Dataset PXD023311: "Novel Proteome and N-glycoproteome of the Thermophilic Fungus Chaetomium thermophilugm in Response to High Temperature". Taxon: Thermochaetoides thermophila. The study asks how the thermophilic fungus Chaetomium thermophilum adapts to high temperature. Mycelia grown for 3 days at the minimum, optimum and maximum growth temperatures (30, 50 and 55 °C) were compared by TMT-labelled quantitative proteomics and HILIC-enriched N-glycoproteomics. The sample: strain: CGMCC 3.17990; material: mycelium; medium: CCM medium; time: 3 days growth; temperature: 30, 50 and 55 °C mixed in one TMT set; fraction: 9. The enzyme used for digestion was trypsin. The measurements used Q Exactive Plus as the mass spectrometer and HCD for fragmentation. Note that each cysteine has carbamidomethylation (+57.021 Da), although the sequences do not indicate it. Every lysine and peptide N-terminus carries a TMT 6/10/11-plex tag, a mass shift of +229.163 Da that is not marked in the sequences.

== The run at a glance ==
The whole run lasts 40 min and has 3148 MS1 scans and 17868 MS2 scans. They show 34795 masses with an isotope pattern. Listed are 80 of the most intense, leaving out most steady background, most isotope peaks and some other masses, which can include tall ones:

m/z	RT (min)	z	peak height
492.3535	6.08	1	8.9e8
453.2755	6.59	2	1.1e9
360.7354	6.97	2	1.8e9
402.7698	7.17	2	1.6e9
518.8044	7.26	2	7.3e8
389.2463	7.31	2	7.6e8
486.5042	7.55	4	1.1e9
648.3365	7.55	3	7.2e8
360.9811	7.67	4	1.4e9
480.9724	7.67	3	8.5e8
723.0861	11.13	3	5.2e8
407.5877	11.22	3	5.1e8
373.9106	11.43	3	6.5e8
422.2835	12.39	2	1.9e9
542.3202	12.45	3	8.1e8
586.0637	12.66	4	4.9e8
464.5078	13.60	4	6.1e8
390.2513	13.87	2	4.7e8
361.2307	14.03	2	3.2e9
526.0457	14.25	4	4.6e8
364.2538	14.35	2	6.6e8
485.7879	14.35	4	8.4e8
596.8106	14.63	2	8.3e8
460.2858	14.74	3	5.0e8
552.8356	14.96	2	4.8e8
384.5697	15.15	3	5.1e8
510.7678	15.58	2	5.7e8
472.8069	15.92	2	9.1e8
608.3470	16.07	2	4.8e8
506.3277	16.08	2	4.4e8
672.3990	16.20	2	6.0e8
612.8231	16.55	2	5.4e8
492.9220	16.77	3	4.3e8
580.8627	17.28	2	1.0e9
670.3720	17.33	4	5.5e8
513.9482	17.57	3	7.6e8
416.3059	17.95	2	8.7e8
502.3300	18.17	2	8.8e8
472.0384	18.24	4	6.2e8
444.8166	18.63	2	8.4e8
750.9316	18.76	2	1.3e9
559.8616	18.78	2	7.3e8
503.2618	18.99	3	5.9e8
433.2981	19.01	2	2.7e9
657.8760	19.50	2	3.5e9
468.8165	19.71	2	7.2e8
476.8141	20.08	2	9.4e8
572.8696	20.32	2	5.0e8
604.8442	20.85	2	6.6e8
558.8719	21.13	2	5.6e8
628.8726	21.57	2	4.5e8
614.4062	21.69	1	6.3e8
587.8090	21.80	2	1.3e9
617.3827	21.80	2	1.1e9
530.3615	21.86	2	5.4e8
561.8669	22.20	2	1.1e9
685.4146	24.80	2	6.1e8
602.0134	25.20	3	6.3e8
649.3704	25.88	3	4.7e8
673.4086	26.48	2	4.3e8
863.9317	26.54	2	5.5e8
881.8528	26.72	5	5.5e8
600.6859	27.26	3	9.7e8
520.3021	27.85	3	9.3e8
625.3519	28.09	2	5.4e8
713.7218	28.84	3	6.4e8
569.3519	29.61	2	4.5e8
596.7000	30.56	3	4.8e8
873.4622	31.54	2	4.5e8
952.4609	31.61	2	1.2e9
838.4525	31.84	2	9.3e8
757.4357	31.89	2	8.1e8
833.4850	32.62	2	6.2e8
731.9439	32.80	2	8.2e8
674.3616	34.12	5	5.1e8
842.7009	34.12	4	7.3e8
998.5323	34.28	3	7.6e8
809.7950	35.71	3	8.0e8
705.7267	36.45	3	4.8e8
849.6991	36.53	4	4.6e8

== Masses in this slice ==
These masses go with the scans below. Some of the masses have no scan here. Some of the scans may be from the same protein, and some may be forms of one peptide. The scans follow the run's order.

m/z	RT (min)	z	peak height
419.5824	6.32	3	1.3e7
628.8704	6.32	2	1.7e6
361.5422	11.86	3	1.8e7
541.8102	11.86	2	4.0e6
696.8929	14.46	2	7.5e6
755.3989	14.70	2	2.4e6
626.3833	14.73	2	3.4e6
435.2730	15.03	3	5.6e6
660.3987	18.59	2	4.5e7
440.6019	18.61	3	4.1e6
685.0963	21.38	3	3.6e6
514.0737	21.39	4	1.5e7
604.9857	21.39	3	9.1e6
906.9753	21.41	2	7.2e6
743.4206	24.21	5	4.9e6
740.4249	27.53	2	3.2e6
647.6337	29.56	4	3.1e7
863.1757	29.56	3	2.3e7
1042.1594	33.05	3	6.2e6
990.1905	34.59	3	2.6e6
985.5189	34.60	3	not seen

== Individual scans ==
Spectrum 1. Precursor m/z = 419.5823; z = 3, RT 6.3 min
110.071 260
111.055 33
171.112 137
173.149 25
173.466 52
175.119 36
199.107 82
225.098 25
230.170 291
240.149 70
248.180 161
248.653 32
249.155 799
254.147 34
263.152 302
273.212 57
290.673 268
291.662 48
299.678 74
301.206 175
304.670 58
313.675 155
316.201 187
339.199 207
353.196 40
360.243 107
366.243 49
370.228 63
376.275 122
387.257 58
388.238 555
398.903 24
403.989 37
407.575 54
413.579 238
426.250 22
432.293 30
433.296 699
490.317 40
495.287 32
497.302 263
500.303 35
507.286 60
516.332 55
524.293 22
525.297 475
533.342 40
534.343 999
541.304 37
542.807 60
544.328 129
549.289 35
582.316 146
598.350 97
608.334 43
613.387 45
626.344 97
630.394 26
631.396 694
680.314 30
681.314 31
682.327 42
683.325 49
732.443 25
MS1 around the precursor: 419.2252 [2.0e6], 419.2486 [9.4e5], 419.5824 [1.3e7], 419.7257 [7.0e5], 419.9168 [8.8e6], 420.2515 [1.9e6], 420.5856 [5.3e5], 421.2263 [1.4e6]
What each peak is: y1 +K 376.28, y2 +G 433.30, y3 +T 534.34, y4 +P 631.40, y4 2+ 316.20, y5 +T 732.44, b1 +A 301.21, b2 +S 388.24, b3 +H 525.30, b3 2+ 263.15, b4 +T 626.34, b4 2+ 313.68, y3-H2O 516.33, y4-H2O 613.39, y6-H2O 2+ 426.25, b2-H2O 370.23, b3-H2O 507.29, b3-H2O 2+ 254.15, b4-H2O 608.33, b4-H2O 2+ 304.67, b5-H2O 2+ 353.20, a1 273.21, a2 360.24, a3 497.30, a4 598.35, precursor-H2O 3+ 413.58, internal-TP-CO 171.11, internal-TP 199.11, internal-SH 225.10, H immonium 110.07, tag ion 230.17
Interpretation: ASHTPTGK
Probability: 99%

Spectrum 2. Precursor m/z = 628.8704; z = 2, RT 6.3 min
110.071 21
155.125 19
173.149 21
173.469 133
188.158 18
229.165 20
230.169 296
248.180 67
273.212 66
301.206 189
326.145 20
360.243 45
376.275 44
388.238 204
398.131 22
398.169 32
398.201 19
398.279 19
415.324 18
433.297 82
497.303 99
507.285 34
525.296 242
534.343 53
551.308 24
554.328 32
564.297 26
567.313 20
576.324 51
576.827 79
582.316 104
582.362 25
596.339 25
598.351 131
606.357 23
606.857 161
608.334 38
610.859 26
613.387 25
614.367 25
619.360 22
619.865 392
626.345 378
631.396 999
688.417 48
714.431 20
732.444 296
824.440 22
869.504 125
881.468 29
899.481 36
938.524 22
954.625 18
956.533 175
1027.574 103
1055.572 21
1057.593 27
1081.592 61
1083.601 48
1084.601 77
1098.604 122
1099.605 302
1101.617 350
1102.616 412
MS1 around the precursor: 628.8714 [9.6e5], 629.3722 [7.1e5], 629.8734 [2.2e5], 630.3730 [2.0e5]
The same neutral mass as scan 1, in a different charge state and at about the same time. Shared peaks include that scan's b2, b3, b4, y1, y2, y3, y4 and y5.
What each peak is: y1 +K 376.28, y2 +G 433.30, y3 +T 534.34, y4 +P 631.40, y5 +T 732.44, y6 +H 869.50, y7 +S 956.53, b1 +A 301.21, b2 +S 388.24, b3 +H 525.30, b4 +T 626.35, b6 +PT 824.44, b7 +G 881.47, y4-H2O 613.39, y4-NH3 614.37, y5-H2O 714.43, y7-H2O 938.52, b3-H2O 507.29, b4-H2O 608.33, a1 273.21, a2 360.24, a3 497.30, a4 598.35, precursor-H2O 2+ 619.87, internal-SHT 326.15, H immonium 110.07, tag ion 230.17
Interpretation: ASHTPTGK
Probability: 99%

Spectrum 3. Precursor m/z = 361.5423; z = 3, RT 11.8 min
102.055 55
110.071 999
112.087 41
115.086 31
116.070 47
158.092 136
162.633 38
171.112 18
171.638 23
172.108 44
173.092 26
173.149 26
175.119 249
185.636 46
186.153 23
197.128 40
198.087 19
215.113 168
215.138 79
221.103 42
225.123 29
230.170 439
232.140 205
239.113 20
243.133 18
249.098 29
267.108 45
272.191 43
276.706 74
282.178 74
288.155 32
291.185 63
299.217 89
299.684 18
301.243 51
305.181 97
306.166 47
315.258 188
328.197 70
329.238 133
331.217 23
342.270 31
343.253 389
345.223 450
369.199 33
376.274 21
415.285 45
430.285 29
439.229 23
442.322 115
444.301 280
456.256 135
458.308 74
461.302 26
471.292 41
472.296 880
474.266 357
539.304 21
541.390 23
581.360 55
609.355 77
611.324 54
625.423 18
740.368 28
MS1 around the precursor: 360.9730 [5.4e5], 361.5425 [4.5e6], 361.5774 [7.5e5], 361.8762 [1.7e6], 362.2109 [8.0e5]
What each peak is: y1 +R 175.12, y2 +G 232.14, y3 +L 345.22, y4 +E 474.27, y5 +H 611.32, y5 2+ 306.17, y6 +E 740.37, b1 +L 343.25, b2 +E 472.30, b3 +H 609.36, b3 2+ 305.18, y1-NH3 158.09, y2-NH3 215.11, y3-NH3 328.20, y4-H2O 456.26, a1 315.26, a2 444.30, a3 581.36, internal-LG 171.11, internal-EL-CO 215.14, internal-EL-H2O 225.12, internal-EH-CO 239.11, internal-EL 243.13, internal-EH-H2O 249.10, internal-EH 267.11, E immonium 102.06, H immonium 110.07, R-NH3 immonium 112.09, tag ion 230.17
Interpretation: LEHELGR
Probability: 99%

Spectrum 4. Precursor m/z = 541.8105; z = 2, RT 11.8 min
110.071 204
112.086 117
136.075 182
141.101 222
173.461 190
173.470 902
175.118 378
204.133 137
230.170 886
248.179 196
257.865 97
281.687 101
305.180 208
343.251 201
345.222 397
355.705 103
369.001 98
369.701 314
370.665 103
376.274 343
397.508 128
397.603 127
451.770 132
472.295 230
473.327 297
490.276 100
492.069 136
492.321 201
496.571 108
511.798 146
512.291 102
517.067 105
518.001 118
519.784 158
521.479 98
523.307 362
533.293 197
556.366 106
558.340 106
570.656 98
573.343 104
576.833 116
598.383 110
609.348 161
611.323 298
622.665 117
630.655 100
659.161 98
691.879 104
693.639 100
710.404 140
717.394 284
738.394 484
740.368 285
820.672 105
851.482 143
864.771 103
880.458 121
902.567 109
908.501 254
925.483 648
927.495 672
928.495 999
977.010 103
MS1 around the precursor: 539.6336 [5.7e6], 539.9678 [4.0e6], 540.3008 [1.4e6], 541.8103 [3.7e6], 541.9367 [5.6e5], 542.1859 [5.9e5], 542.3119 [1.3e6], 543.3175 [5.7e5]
The same neutral mass as scan 3, in a different charge state and at about the same time. Shared peaks include that scan's b1, b2, b3, y1, y3, y5 and y6.
What each peak is: y1 +R 175.12, y3 +LG 345.22, y5 +HE 611.32, y6 +E 740.37, b1 +L 343.25, b2 +E 472.30, b3 +H 609.35, b4 +E 738.39, b4 2+ 369.70, b5 +L 851.48, b6 +G 908.50, a4 710.40, precursor-NH3 2+ 533.29, H immonium 110.07, R-NH3 immonium 112.09, tag ion 230.17
Interpretation: LEHELGR
Probability: 99%

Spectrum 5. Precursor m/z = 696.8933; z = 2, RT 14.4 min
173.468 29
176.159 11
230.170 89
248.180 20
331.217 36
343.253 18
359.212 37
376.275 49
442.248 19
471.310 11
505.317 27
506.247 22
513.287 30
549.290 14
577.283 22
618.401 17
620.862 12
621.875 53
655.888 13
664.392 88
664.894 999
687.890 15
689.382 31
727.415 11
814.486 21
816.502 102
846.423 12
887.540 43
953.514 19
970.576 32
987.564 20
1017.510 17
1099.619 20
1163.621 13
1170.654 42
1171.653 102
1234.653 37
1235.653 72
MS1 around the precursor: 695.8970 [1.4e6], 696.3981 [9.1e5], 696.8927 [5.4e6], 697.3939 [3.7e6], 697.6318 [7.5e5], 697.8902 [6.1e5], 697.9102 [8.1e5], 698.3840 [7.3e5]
What each peak is: y1 +K 376.28, y2 +E 505.32, y3 +I 618.40, y5 +PT 816.50, y6 +A 887.54, b1 +E 359.21, b2 +M(+15.99) 506.25, b3 +A 577.28, b7 1017.51, y7-CH4SO 970.58, b2-CH4SO 442.25, b3-CH4SO 513.29, b7-CH4SO 953.51, a1 331.22, a3 549.29, precursor-CH4SO 2+ 664.89, precursor-H2O 2+ 687.89, tag ion 230.17
Interpretation: EM(+15.99)APTIEK
Probability: 99%

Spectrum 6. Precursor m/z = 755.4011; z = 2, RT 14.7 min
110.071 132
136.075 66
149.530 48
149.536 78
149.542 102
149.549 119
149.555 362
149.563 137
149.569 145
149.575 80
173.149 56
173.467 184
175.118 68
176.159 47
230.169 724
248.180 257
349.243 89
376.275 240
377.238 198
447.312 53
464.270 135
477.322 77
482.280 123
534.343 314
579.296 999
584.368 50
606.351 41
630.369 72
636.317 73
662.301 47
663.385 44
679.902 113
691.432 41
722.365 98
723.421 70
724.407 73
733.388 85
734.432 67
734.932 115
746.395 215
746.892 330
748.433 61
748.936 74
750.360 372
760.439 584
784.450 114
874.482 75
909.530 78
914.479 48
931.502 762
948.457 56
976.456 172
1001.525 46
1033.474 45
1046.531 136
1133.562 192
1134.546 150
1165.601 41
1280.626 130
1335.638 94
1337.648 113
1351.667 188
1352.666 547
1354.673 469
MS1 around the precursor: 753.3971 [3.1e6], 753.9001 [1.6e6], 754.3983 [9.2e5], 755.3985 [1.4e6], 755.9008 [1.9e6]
What each peak is: y1 +K 376.28, y2 +T 477.32, y3 +G 534.34, y4 +E 663.39, y5 +P 760.44, y6 +N 874.48, y7 +G 931.50, y8 +N(+0.98) 1046.53, y9 +S 1133.56, b1 +F 377.24, b2 +S 464.27, b3 +N(+0.98) 579.30, b4 +G 636.32, b5 +N 750.36, b7 +PE 976.46, b8 +G 1033.47, y7-NH3 914.48, a1 349.24, a5 722.37, a7 948.46, precursor-H2O 2+ 746.40, precursor-NH3 2+ 746.89, tag ion 230.17
Interpretation: FSN(+0.98)GNPEGTK
Probability: 99%

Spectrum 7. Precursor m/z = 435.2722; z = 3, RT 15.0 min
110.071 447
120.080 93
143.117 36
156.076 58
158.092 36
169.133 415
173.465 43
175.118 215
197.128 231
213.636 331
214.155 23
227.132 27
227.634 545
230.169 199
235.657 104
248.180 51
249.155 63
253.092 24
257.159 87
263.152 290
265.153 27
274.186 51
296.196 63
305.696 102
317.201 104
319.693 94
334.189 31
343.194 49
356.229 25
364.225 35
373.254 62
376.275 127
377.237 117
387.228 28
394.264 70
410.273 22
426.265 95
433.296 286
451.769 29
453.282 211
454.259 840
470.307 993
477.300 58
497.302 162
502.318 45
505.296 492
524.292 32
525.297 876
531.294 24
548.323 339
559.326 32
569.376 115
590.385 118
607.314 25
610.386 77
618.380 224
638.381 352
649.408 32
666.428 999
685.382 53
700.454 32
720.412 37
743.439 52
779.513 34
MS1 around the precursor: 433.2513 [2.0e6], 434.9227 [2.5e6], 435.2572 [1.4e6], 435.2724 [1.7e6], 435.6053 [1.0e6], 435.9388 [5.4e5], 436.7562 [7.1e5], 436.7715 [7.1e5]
What each peak is: y1 +R 175.12, y2 +V 274.19, y3 +V 373.25, y4 +P 470.31, y4 2+ 235.66, y5 +V 569.38, y6 +P 666.43, y7 +L 779.51, b1 +S 317.20, b2 +H 454.26, b2 2+ 227.63, b3 +A 525.30, b3 2+ 263.15, b4 +L 638.38, b4 2+ 319.69, y1-NH3 158.09, y2-NH3 257.16, y3-NH3 356.23, y4-NH3 453.28, a2 426.27, a3 497.30, a4 610.39, internal-PV-CO 169.13, internal-PV 197.13, internal-VPV 296.20, H immonium 110.07, tag ion 230.17
Interpretation: SHALPVPVVR
Probability: 99%

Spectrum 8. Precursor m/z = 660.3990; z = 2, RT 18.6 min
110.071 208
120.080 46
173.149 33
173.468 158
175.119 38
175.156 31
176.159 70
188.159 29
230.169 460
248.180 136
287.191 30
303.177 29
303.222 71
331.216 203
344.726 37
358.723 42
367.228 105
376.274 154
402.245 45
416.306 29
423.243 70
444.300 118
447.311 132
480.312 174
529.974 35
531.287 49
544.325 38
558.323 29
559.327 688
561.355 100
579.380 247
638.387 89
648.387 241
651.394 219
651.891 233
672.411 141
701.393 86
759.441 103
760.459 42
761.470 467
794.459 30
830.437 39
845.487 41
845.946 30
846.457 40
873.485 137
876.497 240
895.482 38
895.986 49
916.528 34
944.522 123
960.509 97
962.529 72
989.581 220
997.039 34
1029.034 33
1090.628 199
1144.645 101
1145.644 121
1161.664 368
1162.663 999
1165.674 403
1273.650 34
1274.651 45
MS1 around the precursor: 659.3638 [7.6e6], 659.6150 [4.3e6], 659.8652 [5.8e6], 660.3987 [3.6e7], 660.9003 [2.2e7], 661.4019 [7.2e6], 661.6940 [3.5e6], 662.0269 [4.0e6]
What each peak is: y1 +K 376.27, y2 +A 447.31, y3 +N 561.36, y4 +S 648.39, y5 +L 761.47, y6 +D 876.50, y7 +L 989.58, b1 +T 331.22, b2 +L 444.30, b3 +D 559.33, b4 +L 672.41, b5 +S 759.44, b6 +N 873.49, b7 +A 944.52, y3-NH3 544.33, a1 303.22, a2 416.31, a6 845.49, a7 916.53, precursor-H2O 2+ 651.39, precursor-NH3 2+ 651.89, tag ion 230.17
Interpretation: TLDLSNAK
Probability: 99%

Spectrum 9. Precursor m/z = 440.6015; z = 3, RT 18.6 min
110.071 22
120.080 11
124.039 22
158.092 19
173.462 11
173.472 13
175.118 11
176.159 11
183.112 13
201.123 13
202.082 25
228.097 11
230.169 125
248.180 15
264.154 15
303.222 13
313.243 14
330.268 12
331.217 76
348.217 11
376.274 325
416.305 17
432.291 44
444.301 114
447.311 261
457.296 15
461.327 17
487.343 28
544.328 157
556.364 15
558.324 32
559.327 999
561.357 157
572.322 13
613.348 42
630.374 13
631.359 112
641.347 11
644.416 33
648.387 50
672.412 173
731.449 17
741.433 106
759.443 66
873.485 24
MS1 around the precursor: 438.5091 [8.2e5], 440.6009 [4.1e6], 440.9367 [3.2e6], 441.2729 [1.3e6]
Same neutral mass as scan 8, at another charge and at about the same time. The peaks in common include scan 8's b3, b4, b5, b6, y1, y2, y3 and y4.
What each peak is: y1 +K 376.27, y2 +A 447.31, y3 +N 561.36, y4 +S 648.39, b1 +T 331.22, b2 +L 444.30, b3 +D 559.33, b4 +L 672.41, b5 +S 759.44, b6 +N 873.49, y3-NH3 544.33, y4-H2O 630.37, y4-NH3 631.36, b5-H2O 741.43, a1 303.22, a2 416.31, a4 644.42, a5 731.45, internal-LS-H2O 183.11, internal-LS 201.12, internal-SN 202.08, tag ion 230.17
Interpretation: TLDLSNAK
Probability: 99%

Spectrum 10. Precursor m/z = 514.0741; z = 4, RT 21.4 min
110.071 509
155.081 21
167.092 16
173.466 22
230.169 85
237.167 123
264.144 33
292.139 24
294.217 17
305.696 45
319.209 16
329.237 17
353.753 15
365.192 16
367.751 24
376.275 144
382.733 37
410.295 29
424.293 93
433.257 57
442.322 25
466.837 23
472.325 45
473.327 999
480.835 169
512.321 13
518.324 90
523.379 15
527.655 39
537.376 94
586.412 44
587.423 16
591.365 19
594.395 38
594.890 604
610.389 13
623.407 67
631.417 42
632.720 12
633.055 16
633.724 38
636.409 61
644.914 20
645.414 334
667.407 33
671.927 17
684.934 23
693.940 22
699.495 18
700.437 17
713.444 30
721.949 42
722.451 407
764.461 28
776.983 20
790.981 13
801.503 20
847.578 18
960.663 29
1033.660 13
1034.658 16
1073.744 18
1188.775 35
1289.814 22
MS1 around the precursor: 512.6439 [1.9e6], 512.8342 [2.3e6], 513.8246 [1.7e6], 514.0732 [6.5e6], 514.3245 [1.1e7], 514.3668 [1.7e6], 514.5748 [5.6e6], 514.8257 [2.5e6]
What each peak is: y1 +K 376.28, y2 +P 473.33, y2 2+ 237.17, y3 +H 610.39, y3 2+ 305.70, y4 +G 667.41, y5 +P 764.46, y5 2+ 382.73, y6 2+ +T 433.26, b1 +K 587.42, b1 2+ 294.22, b2 2+ +F 367.75, b3 +L 847.58, b3 2+ 424.29, b4 +L 960.66, b4 2+ 480.84, b5 +I 1073.74, b5 2+ 537.38, b6 +D 1188.78, b6 2+ 594.89, b7 +T 1289.81, b7 2+ 645.41, b8 2+ +P 693.94, b9 2+ +G 722.45, b10 2+ +H 790.98, b10 3+ 527.66, b4-NH3 2+ 472.33, b7-H2O 2+ 636.41, b8-H2O 2+ 684.93, b9-H2O 2+ 713.44, internal-PG 155.08, internal-PGH 292.14, H immonium 110.07, tag ion 230.17
Interpretation: KFLLIDTPGHPK
Probability: 99%

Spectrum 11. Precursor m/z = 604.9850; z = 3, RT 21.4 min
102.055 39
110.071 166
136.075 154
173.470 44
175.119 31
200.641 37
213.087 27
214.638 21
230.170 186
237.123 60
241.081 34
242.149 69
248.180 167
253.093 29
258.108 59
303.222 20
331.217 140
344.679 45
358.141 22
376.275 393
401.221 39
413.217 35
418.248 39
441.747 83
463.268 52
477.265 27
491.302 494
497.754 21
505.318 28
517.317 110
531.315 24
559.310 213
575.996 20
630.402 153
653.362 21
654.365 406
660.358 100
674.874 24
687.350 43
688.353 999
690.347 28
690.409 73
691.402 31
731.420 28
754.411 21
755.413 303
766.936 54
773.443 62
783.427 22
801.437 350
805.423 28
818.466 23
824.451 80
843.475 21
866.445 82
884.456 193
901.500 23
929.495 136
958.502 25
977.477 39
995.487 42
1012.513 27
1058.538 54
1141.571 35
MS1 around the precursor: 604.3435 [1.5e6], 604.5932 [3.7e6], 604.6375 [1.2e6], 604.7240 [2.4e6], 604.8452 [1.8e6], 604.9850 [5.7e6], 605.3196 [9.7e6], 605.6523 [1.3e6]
What each peak is: y1 +K 376.28, y2 +D 491.30, y3 +Y 654.37, y4 +T 755.41, y5 +E 884.46, y6 +Q 1012.51, b1 +T 331.22, b3 +PM 559.31, b4 +E 688.35, b5 +L 801.44, b6 +Q 929.50, b7 +E 1058.54, y5-H2O 866.45, y6-NH3 995.49, y6-H2O 2+ 497.75, b5-H2O 783.43, b8-H2O 1141.57, a1 303.22, a3 531.32, a4 660.36, a5 773.44, a6 901.50, internal-LQ 242.15, internal-QE 258.11, internal-PME 358.14, E immonium 102.06, Y immonium 136.08, tag ion 230.17
Interpretation: TPMELQETYDK
Probability: 99%

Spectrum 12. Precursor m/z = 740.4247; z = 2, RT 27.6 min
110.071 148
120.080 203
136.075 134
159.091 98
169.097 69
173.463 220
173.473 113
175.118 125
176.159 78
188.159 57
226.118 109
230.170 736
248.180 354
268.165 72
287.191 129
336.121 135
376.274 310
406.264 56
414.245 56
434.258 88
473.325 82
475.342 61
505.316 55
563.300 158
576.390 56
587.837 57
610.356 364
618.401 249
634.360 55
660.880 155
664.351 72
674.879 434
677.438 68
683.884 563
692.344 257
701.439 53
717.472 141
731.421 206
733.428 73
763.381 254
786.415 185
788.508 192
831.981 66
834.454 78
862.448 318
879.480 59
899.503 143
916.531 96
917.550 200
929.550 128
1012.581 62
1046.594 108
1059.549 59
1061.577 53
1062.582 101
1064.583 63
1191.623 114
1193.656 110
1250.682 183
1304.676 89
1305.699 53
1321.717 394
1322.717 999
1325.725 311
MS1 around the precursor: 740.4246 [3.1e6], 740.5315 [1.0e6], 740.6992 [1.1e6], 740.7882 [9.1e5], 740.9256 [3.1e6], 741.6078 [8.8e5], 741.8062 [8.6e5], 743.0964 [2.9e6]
What each peak is: y3 +KEL 618.40, y4 +V 717.47, y5 +A 788.51, y6 +E 917.55, y7 +E 1046.59, y8 +F 1193.66, b1 +G 287.19, b2 +F 434.26, b3 +E 563.30, b4 +E 692.34, b5 +A 763.38, b6 +V 862.45, b7 2+ +K 610.36, b8 2+ +E 674.88, a2 406.26, a4 664.35, a6 834.45, precursor-H2O 2+ 731.42, F immonium 120.08, tag ion 230.17
Interpretation: GFEEAVKEL
Probability: 99%

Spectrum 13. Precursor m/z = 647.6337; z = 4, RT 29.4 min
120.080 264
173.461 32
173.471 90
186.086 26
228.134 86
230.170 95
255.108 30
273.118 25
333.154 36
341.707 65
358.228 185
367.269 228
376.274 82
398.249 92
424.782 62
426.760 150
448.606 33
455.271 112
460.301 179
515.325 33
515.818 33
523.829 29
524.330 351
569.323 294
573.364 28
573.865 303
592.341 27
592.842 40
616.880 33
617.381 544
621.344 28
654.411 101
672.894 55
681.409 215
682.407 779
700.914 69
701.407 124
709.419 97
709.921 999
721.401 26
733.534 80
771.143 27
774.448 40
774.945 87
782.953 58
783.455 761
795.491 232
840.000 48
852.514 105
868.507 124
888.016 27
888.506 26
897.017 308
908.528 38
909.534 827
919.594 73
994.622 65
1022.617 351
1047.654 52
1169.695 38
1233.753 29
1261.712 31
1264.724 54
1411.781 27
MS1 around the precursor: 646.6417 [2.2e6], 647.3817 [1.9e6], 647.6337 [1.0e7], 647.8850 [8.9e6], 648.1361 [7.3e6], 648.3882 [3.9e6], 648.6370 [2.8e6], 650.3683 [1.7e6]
What each peak is: y1 +K 376.27, y2 +K 733.53, y2 2+ 367.27, y3 2+ +D 424.78, y4 +A 919.59, y4 2+ 460.30, y5 +Q 1047.65, y5 2+ 524.33, y6 2+ +V 573.87, y7 +S 1233.75, y7 2+ 617.38, y8 2+ +Q 681.41, y9 2+ +G 709.92, y10 2+ +F 783.46, y11 2+ +L 840.00, y12 2+ +G 868.51, y13 2+ +G 897.02, b1 +Q 358.23, b4 +PGG 569.32, b5 +L 682.41, b6 +L 795.49, b7 +G 852.51, b8 +G 909.53, b9 +L 1022.62, b10 +F 1169.70, y5-H2O 2+ 515.33, y5-NH3 2+ 515.82, y8-NH3 2+ 672.89, y9-H2O 2+ 700.91, y9-NH3 2+ 701.41, y10-H2O 2+ 774.45, y10-NH3 2+ 774.95, y13-H2O 2+ 888.02, y13-NH3 2+ 888.51, a5 654.41, a9 994.62, internal-GQ 186.09, internal-VQ 228.13, internal-GQS-H2O 255.11, internal-GQS 273.12, internal-FGQ 333.15, F immonium 120.08, tag ion 230.17
Interpretation: QPGGLLGGLFGQSVQADKK
Probability: 99%

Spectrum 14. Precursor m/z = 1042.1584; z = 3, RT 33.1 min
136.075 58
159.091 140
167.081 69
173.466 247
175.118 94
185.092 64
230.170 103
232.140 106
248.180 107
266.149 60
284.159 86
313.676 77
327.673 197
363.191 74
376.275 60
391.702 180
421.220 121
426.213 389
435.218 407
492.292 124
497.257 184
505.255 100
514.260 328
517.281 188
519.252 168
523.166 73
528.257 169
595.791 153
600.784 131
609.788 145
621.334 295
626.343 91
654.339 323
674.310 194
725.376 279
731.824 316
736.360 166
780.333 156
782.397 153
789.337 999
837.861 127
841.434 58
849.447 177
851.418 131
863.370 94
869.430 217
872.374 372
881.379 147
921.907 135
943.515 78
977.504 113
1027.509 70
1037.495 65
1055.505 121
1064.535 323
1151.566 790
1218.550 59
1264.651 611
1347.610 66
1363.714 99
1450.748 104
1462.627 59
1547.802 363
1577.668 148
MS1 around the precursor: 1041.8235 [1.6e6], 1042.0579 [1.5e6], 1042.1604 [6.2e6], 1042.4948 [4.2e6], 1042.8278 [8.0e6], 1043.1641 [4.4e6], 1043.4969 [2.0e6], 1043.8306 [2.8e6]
What each peak is: y1 +R 175.12, y2 +G 232.14, y4 +FL 492.29, y5 +E 621.33, y6 +D 736.36, y7 +L 849.45, y8 +Q 977.50, y9 +S 1064.54, y10 +S 1151.57, y11 +L 1264.65, y12 +V 1363.71, y13 +S 1450.75, y14 +P 1547.80, b3 +EAS 517.28, b4 +H 654.34, b4 2+ 327.67, b5 +A 725.38, b5 2+ 363.19, b6 +G 782.40, b6 2+ 391.70, b7 +S 869.43, b7 2+ 435.22, b8 +W 1055.51, b8 2+ 528.26, b9 2+ +Y 609.79, b10 +E 1347.61, b10 2+ 674.31, b11 +D 1462.63, b11 2+ 731.82, b12 +D 1577.67, b12 2+ 789.34, b13 2+ +P 837.86, b14 2+ +S 881.38, b7-H2O 851.42, b7-H2O 2+ 426.21, b8-H2O 1037.50, b8-H2O 2+ 519.25, b9-H2O 2+ 600.78, b12-H2O 2+ 780.33, b14-H2O 2+ 872.37, b15-H2O 2+ 921.91, a4 626.34, a7 841.43, a8 1027.51, internal-PS-H2O 167.08, internal-PS 185.09, internal-PSV-H2O 266.15, internal-PSV 284.16, internal-YEDD 523.17, Y immonium 136.08, W immonium 159.09, tag ion 230.17
Interpretation: EASHAGSWYEDDPSVLSSQLDEFLGR
Probability: 98%

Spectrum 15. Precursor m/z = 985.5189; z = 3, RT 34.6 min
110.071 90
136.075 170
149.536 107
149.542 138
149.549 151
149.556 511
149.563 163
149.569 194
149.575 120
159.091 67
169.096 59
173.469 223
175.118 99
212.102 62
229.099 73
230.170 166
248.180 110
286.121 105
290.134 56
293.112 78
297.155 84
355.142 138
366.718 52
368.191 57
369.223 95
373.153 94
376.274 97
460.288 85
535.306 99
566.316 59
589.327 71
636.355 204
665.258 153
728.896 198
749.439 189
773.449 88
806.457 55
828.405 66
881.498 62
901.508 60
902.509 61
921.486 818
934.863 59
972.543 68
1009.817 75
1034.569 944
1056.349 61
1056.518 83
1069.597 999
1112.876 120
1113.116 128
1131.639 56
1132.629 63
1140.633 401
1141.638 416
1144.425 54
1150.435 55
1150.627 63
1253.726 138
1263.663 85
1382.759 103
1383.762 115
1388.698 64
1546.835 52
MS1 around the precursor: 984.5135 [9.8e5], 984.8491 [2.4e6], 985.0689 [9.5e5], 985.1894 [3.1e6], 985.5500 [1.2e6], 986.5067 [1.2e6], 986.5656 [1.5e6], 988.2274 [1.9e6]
What each peak is: y1 +R 175.12, y4 +TAI 460.29, y5 +E 589.33, y7 +AL 773.45, y8 +Q 901.51, y9 +A 972.54, y10 +P 1069.60, y11 +A 1140.63, y12 +I 1253.73, y13 +E 1382.76, b3 +SAF 535.31, b4 +T 636.36, b5 +I 749.44, b6 +G 806.46, b7 +D 921.49, b8 +L 1034.57, b12-H2O 1388.70, internal-AP 169.10, internal-PM 229.10, internal-PMG 286.12, internal-YE 293.11, internal-PAQ 297.16, internal-APAQ 368.19, internal-PMGS 373.15, internal-PMGSYE 665.26, Y immonium 136.08, tag ion 230.17, y8 isotope 902.51, y11 isotope 1141.64, y13 isotope 1383.76
Interpretation: SAFTIGDLPMGSYEIAPAQALETAIR isolated at M+3
Probability: 99%

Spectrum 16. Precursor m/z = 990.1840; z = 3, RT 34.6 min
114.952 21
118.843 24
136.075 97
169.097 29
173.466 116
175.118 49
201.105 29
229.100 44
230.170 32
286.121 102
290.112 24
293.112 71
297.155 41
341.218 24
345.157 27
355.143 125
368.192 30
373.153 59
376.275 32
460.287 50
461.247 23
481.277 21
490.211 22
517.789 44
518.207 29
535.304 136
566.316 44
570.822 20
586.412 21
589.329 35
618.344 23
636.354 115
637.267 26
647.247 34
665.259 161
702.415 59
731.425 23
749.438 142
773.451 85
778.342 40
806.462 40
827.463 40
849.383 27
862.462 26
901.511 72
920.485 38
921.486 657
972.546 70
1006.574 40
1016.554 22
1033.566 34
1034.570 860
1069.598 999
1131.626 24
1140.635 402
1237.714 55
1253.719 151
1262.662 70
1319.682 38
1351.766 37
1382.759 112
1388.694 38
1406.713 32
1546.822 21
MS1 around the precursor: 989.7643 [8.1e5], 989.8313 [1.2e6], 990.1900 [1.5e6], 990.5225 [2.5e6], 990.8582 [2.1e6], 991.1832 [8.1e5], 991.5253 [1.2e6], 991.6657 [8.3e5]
What each peak is: y1 +R 175.12, y4 +TAI 460.29, y5 +E 589.33, y6 +L 702.42, y7 +A 773.45, y8 +Q 901.51, y9 +A 972.55, y10 +P 1069.60, y11 +A 1140.64, y11 2+ 570.82, y12 +I 1253.72, y13 +E 1382.76, b3 +SAF 535.30, b4 +T 636.35, b5 +I 749.44, b6 +G 806.46, b7 +D 921.49, b8 +L 1034.57, b9 +P 1131.63, b4-H2O 618.34, b5-H2O 731.43, b8-H2O 1016.55, a8 1006.57, internal-AP 169.10, internal-YE 293.11, internal-PAQ 297.16, internal-APAQ 368.19, internal-PAQAL 481.28, Y immonium 136.08, tag ion 230.17
Interpretation: SAFTIGDLPM(+15.99)GSYEIAPAQALETAIR isolated at M+1
Probability: 99%

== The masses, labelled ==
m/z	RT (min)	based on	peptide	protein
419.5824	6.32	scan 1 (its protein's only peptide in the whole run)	ASHTPTGK	RNA recognition motif-containing protein (G0S940) (rests on one peptide)
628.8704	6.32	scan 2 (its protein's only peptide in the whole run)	ASHTPTGK	RNA recognition motif-containing protein (G0S940) (rests on one peptide)
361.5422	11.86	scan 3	LEHELGR	Signal recognition particle receptor subunit beta (G0S401)
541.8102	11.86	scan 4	LEHELGR	Signal recognition particle receptor subunit beta (G0S401)
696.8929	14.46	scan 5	EM(+15.99)APTIEK	3-methyl-2-oxobutanoate hydroxymethyltransferase (G0SA12)
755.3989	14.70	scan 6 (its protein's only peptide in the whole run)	FSN(+0.98)GNPEGTK	Raptor N-terminal CASPase-like domain-containing protein (G0S1S2) (rests on one peptide)
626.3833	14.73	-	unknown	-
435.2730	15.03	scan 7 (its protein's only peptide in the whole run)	SHALPVPVVR	Putative phenylalanine protein (G0S396) (rests on one peptide)
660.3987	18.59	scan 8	TLDLSNAK	MEMO1 family protein (G0SAX0)
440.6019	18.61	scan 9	TLDLSNAK	MEMO1 family protein (G0SAX0)
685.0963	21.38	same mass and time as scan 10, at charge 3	KFLLIDTPGHPK	Signal recognition particle receptor subunit beta (G0S401)
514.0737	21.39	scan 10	KFLLIDTPGHPK	Signal recognition particle receptor subunit beta (G0S401)
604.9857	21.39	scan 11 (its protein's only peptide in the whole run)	TPMELQETYDK	Hydrolase-like protein (G0S4D4) (rests on one peptide)
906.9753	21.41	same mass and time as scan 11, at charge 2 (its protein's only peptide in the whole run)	TPMELQETYDK	Hydrolase-like protein (G0S4D4) (rests on one peptide)
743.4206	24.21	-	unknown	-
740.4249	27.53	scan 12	GFEEAVKEL	3-methyl-2-oxobutanoate hydroxymethyltransferase (G0SA12)
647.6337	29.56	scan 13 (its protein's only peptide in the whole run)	QPGGLLGGLFGQSVQADKK	Putative inorganic phosphate transporter protein (G0RYQ7) (rests on one peptide)
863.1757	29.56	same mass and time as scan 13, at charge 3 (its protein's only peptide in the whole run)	QPGGLLGGLFGQSVQADKK	Putative inorganic phosphate transporter protein (G0RYQ7) (rests on one peptide)
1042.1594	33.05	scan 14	EASHAGSWYEDDPSVLSSQLDEFLGR	MEMO1 family protein (G0SAX0)
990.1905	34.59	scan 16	SAFTIGDLPM(+15.99)GSYEIAPAQALETAIR isolated at M+1	3-methyl-2-oxobutanoate hydroxymethyltransferase (G0SA12)
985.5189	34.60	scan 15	SAFTIGDLPMGSYEIAPAQALETAIR isolated at M+3	3-methyl-2-oxobutanoate hydroxymethyltransferase (G0SA12)

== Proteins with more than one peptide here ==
- Scans 3, 4 and 10: 2 peptides of Signal recognition particle receptor subunit beta (CTHT_0022040, G0S401, Chaetomium thermophilum). These scans cover residues 140-151 and 266-272 of its 346 residues.
- Scans 5, 12, 15 and 16: 3 peptides of 3-methyl-2-oxobutanoate hydroxymethyltransferase (CTHT_0040620, G0SA12, Chaetomium thermophilum). These scans cover residues 58-83, 100-107 and 256-264 of its 264 residues.
- Scans 8, 9 and 14: 2 peptides of MEMO1 family protein (CTHT_0048080, G0SAX0, Chaetomium thermophilum). These scans cover residues 5-30 and 68-75 of its 337 residues.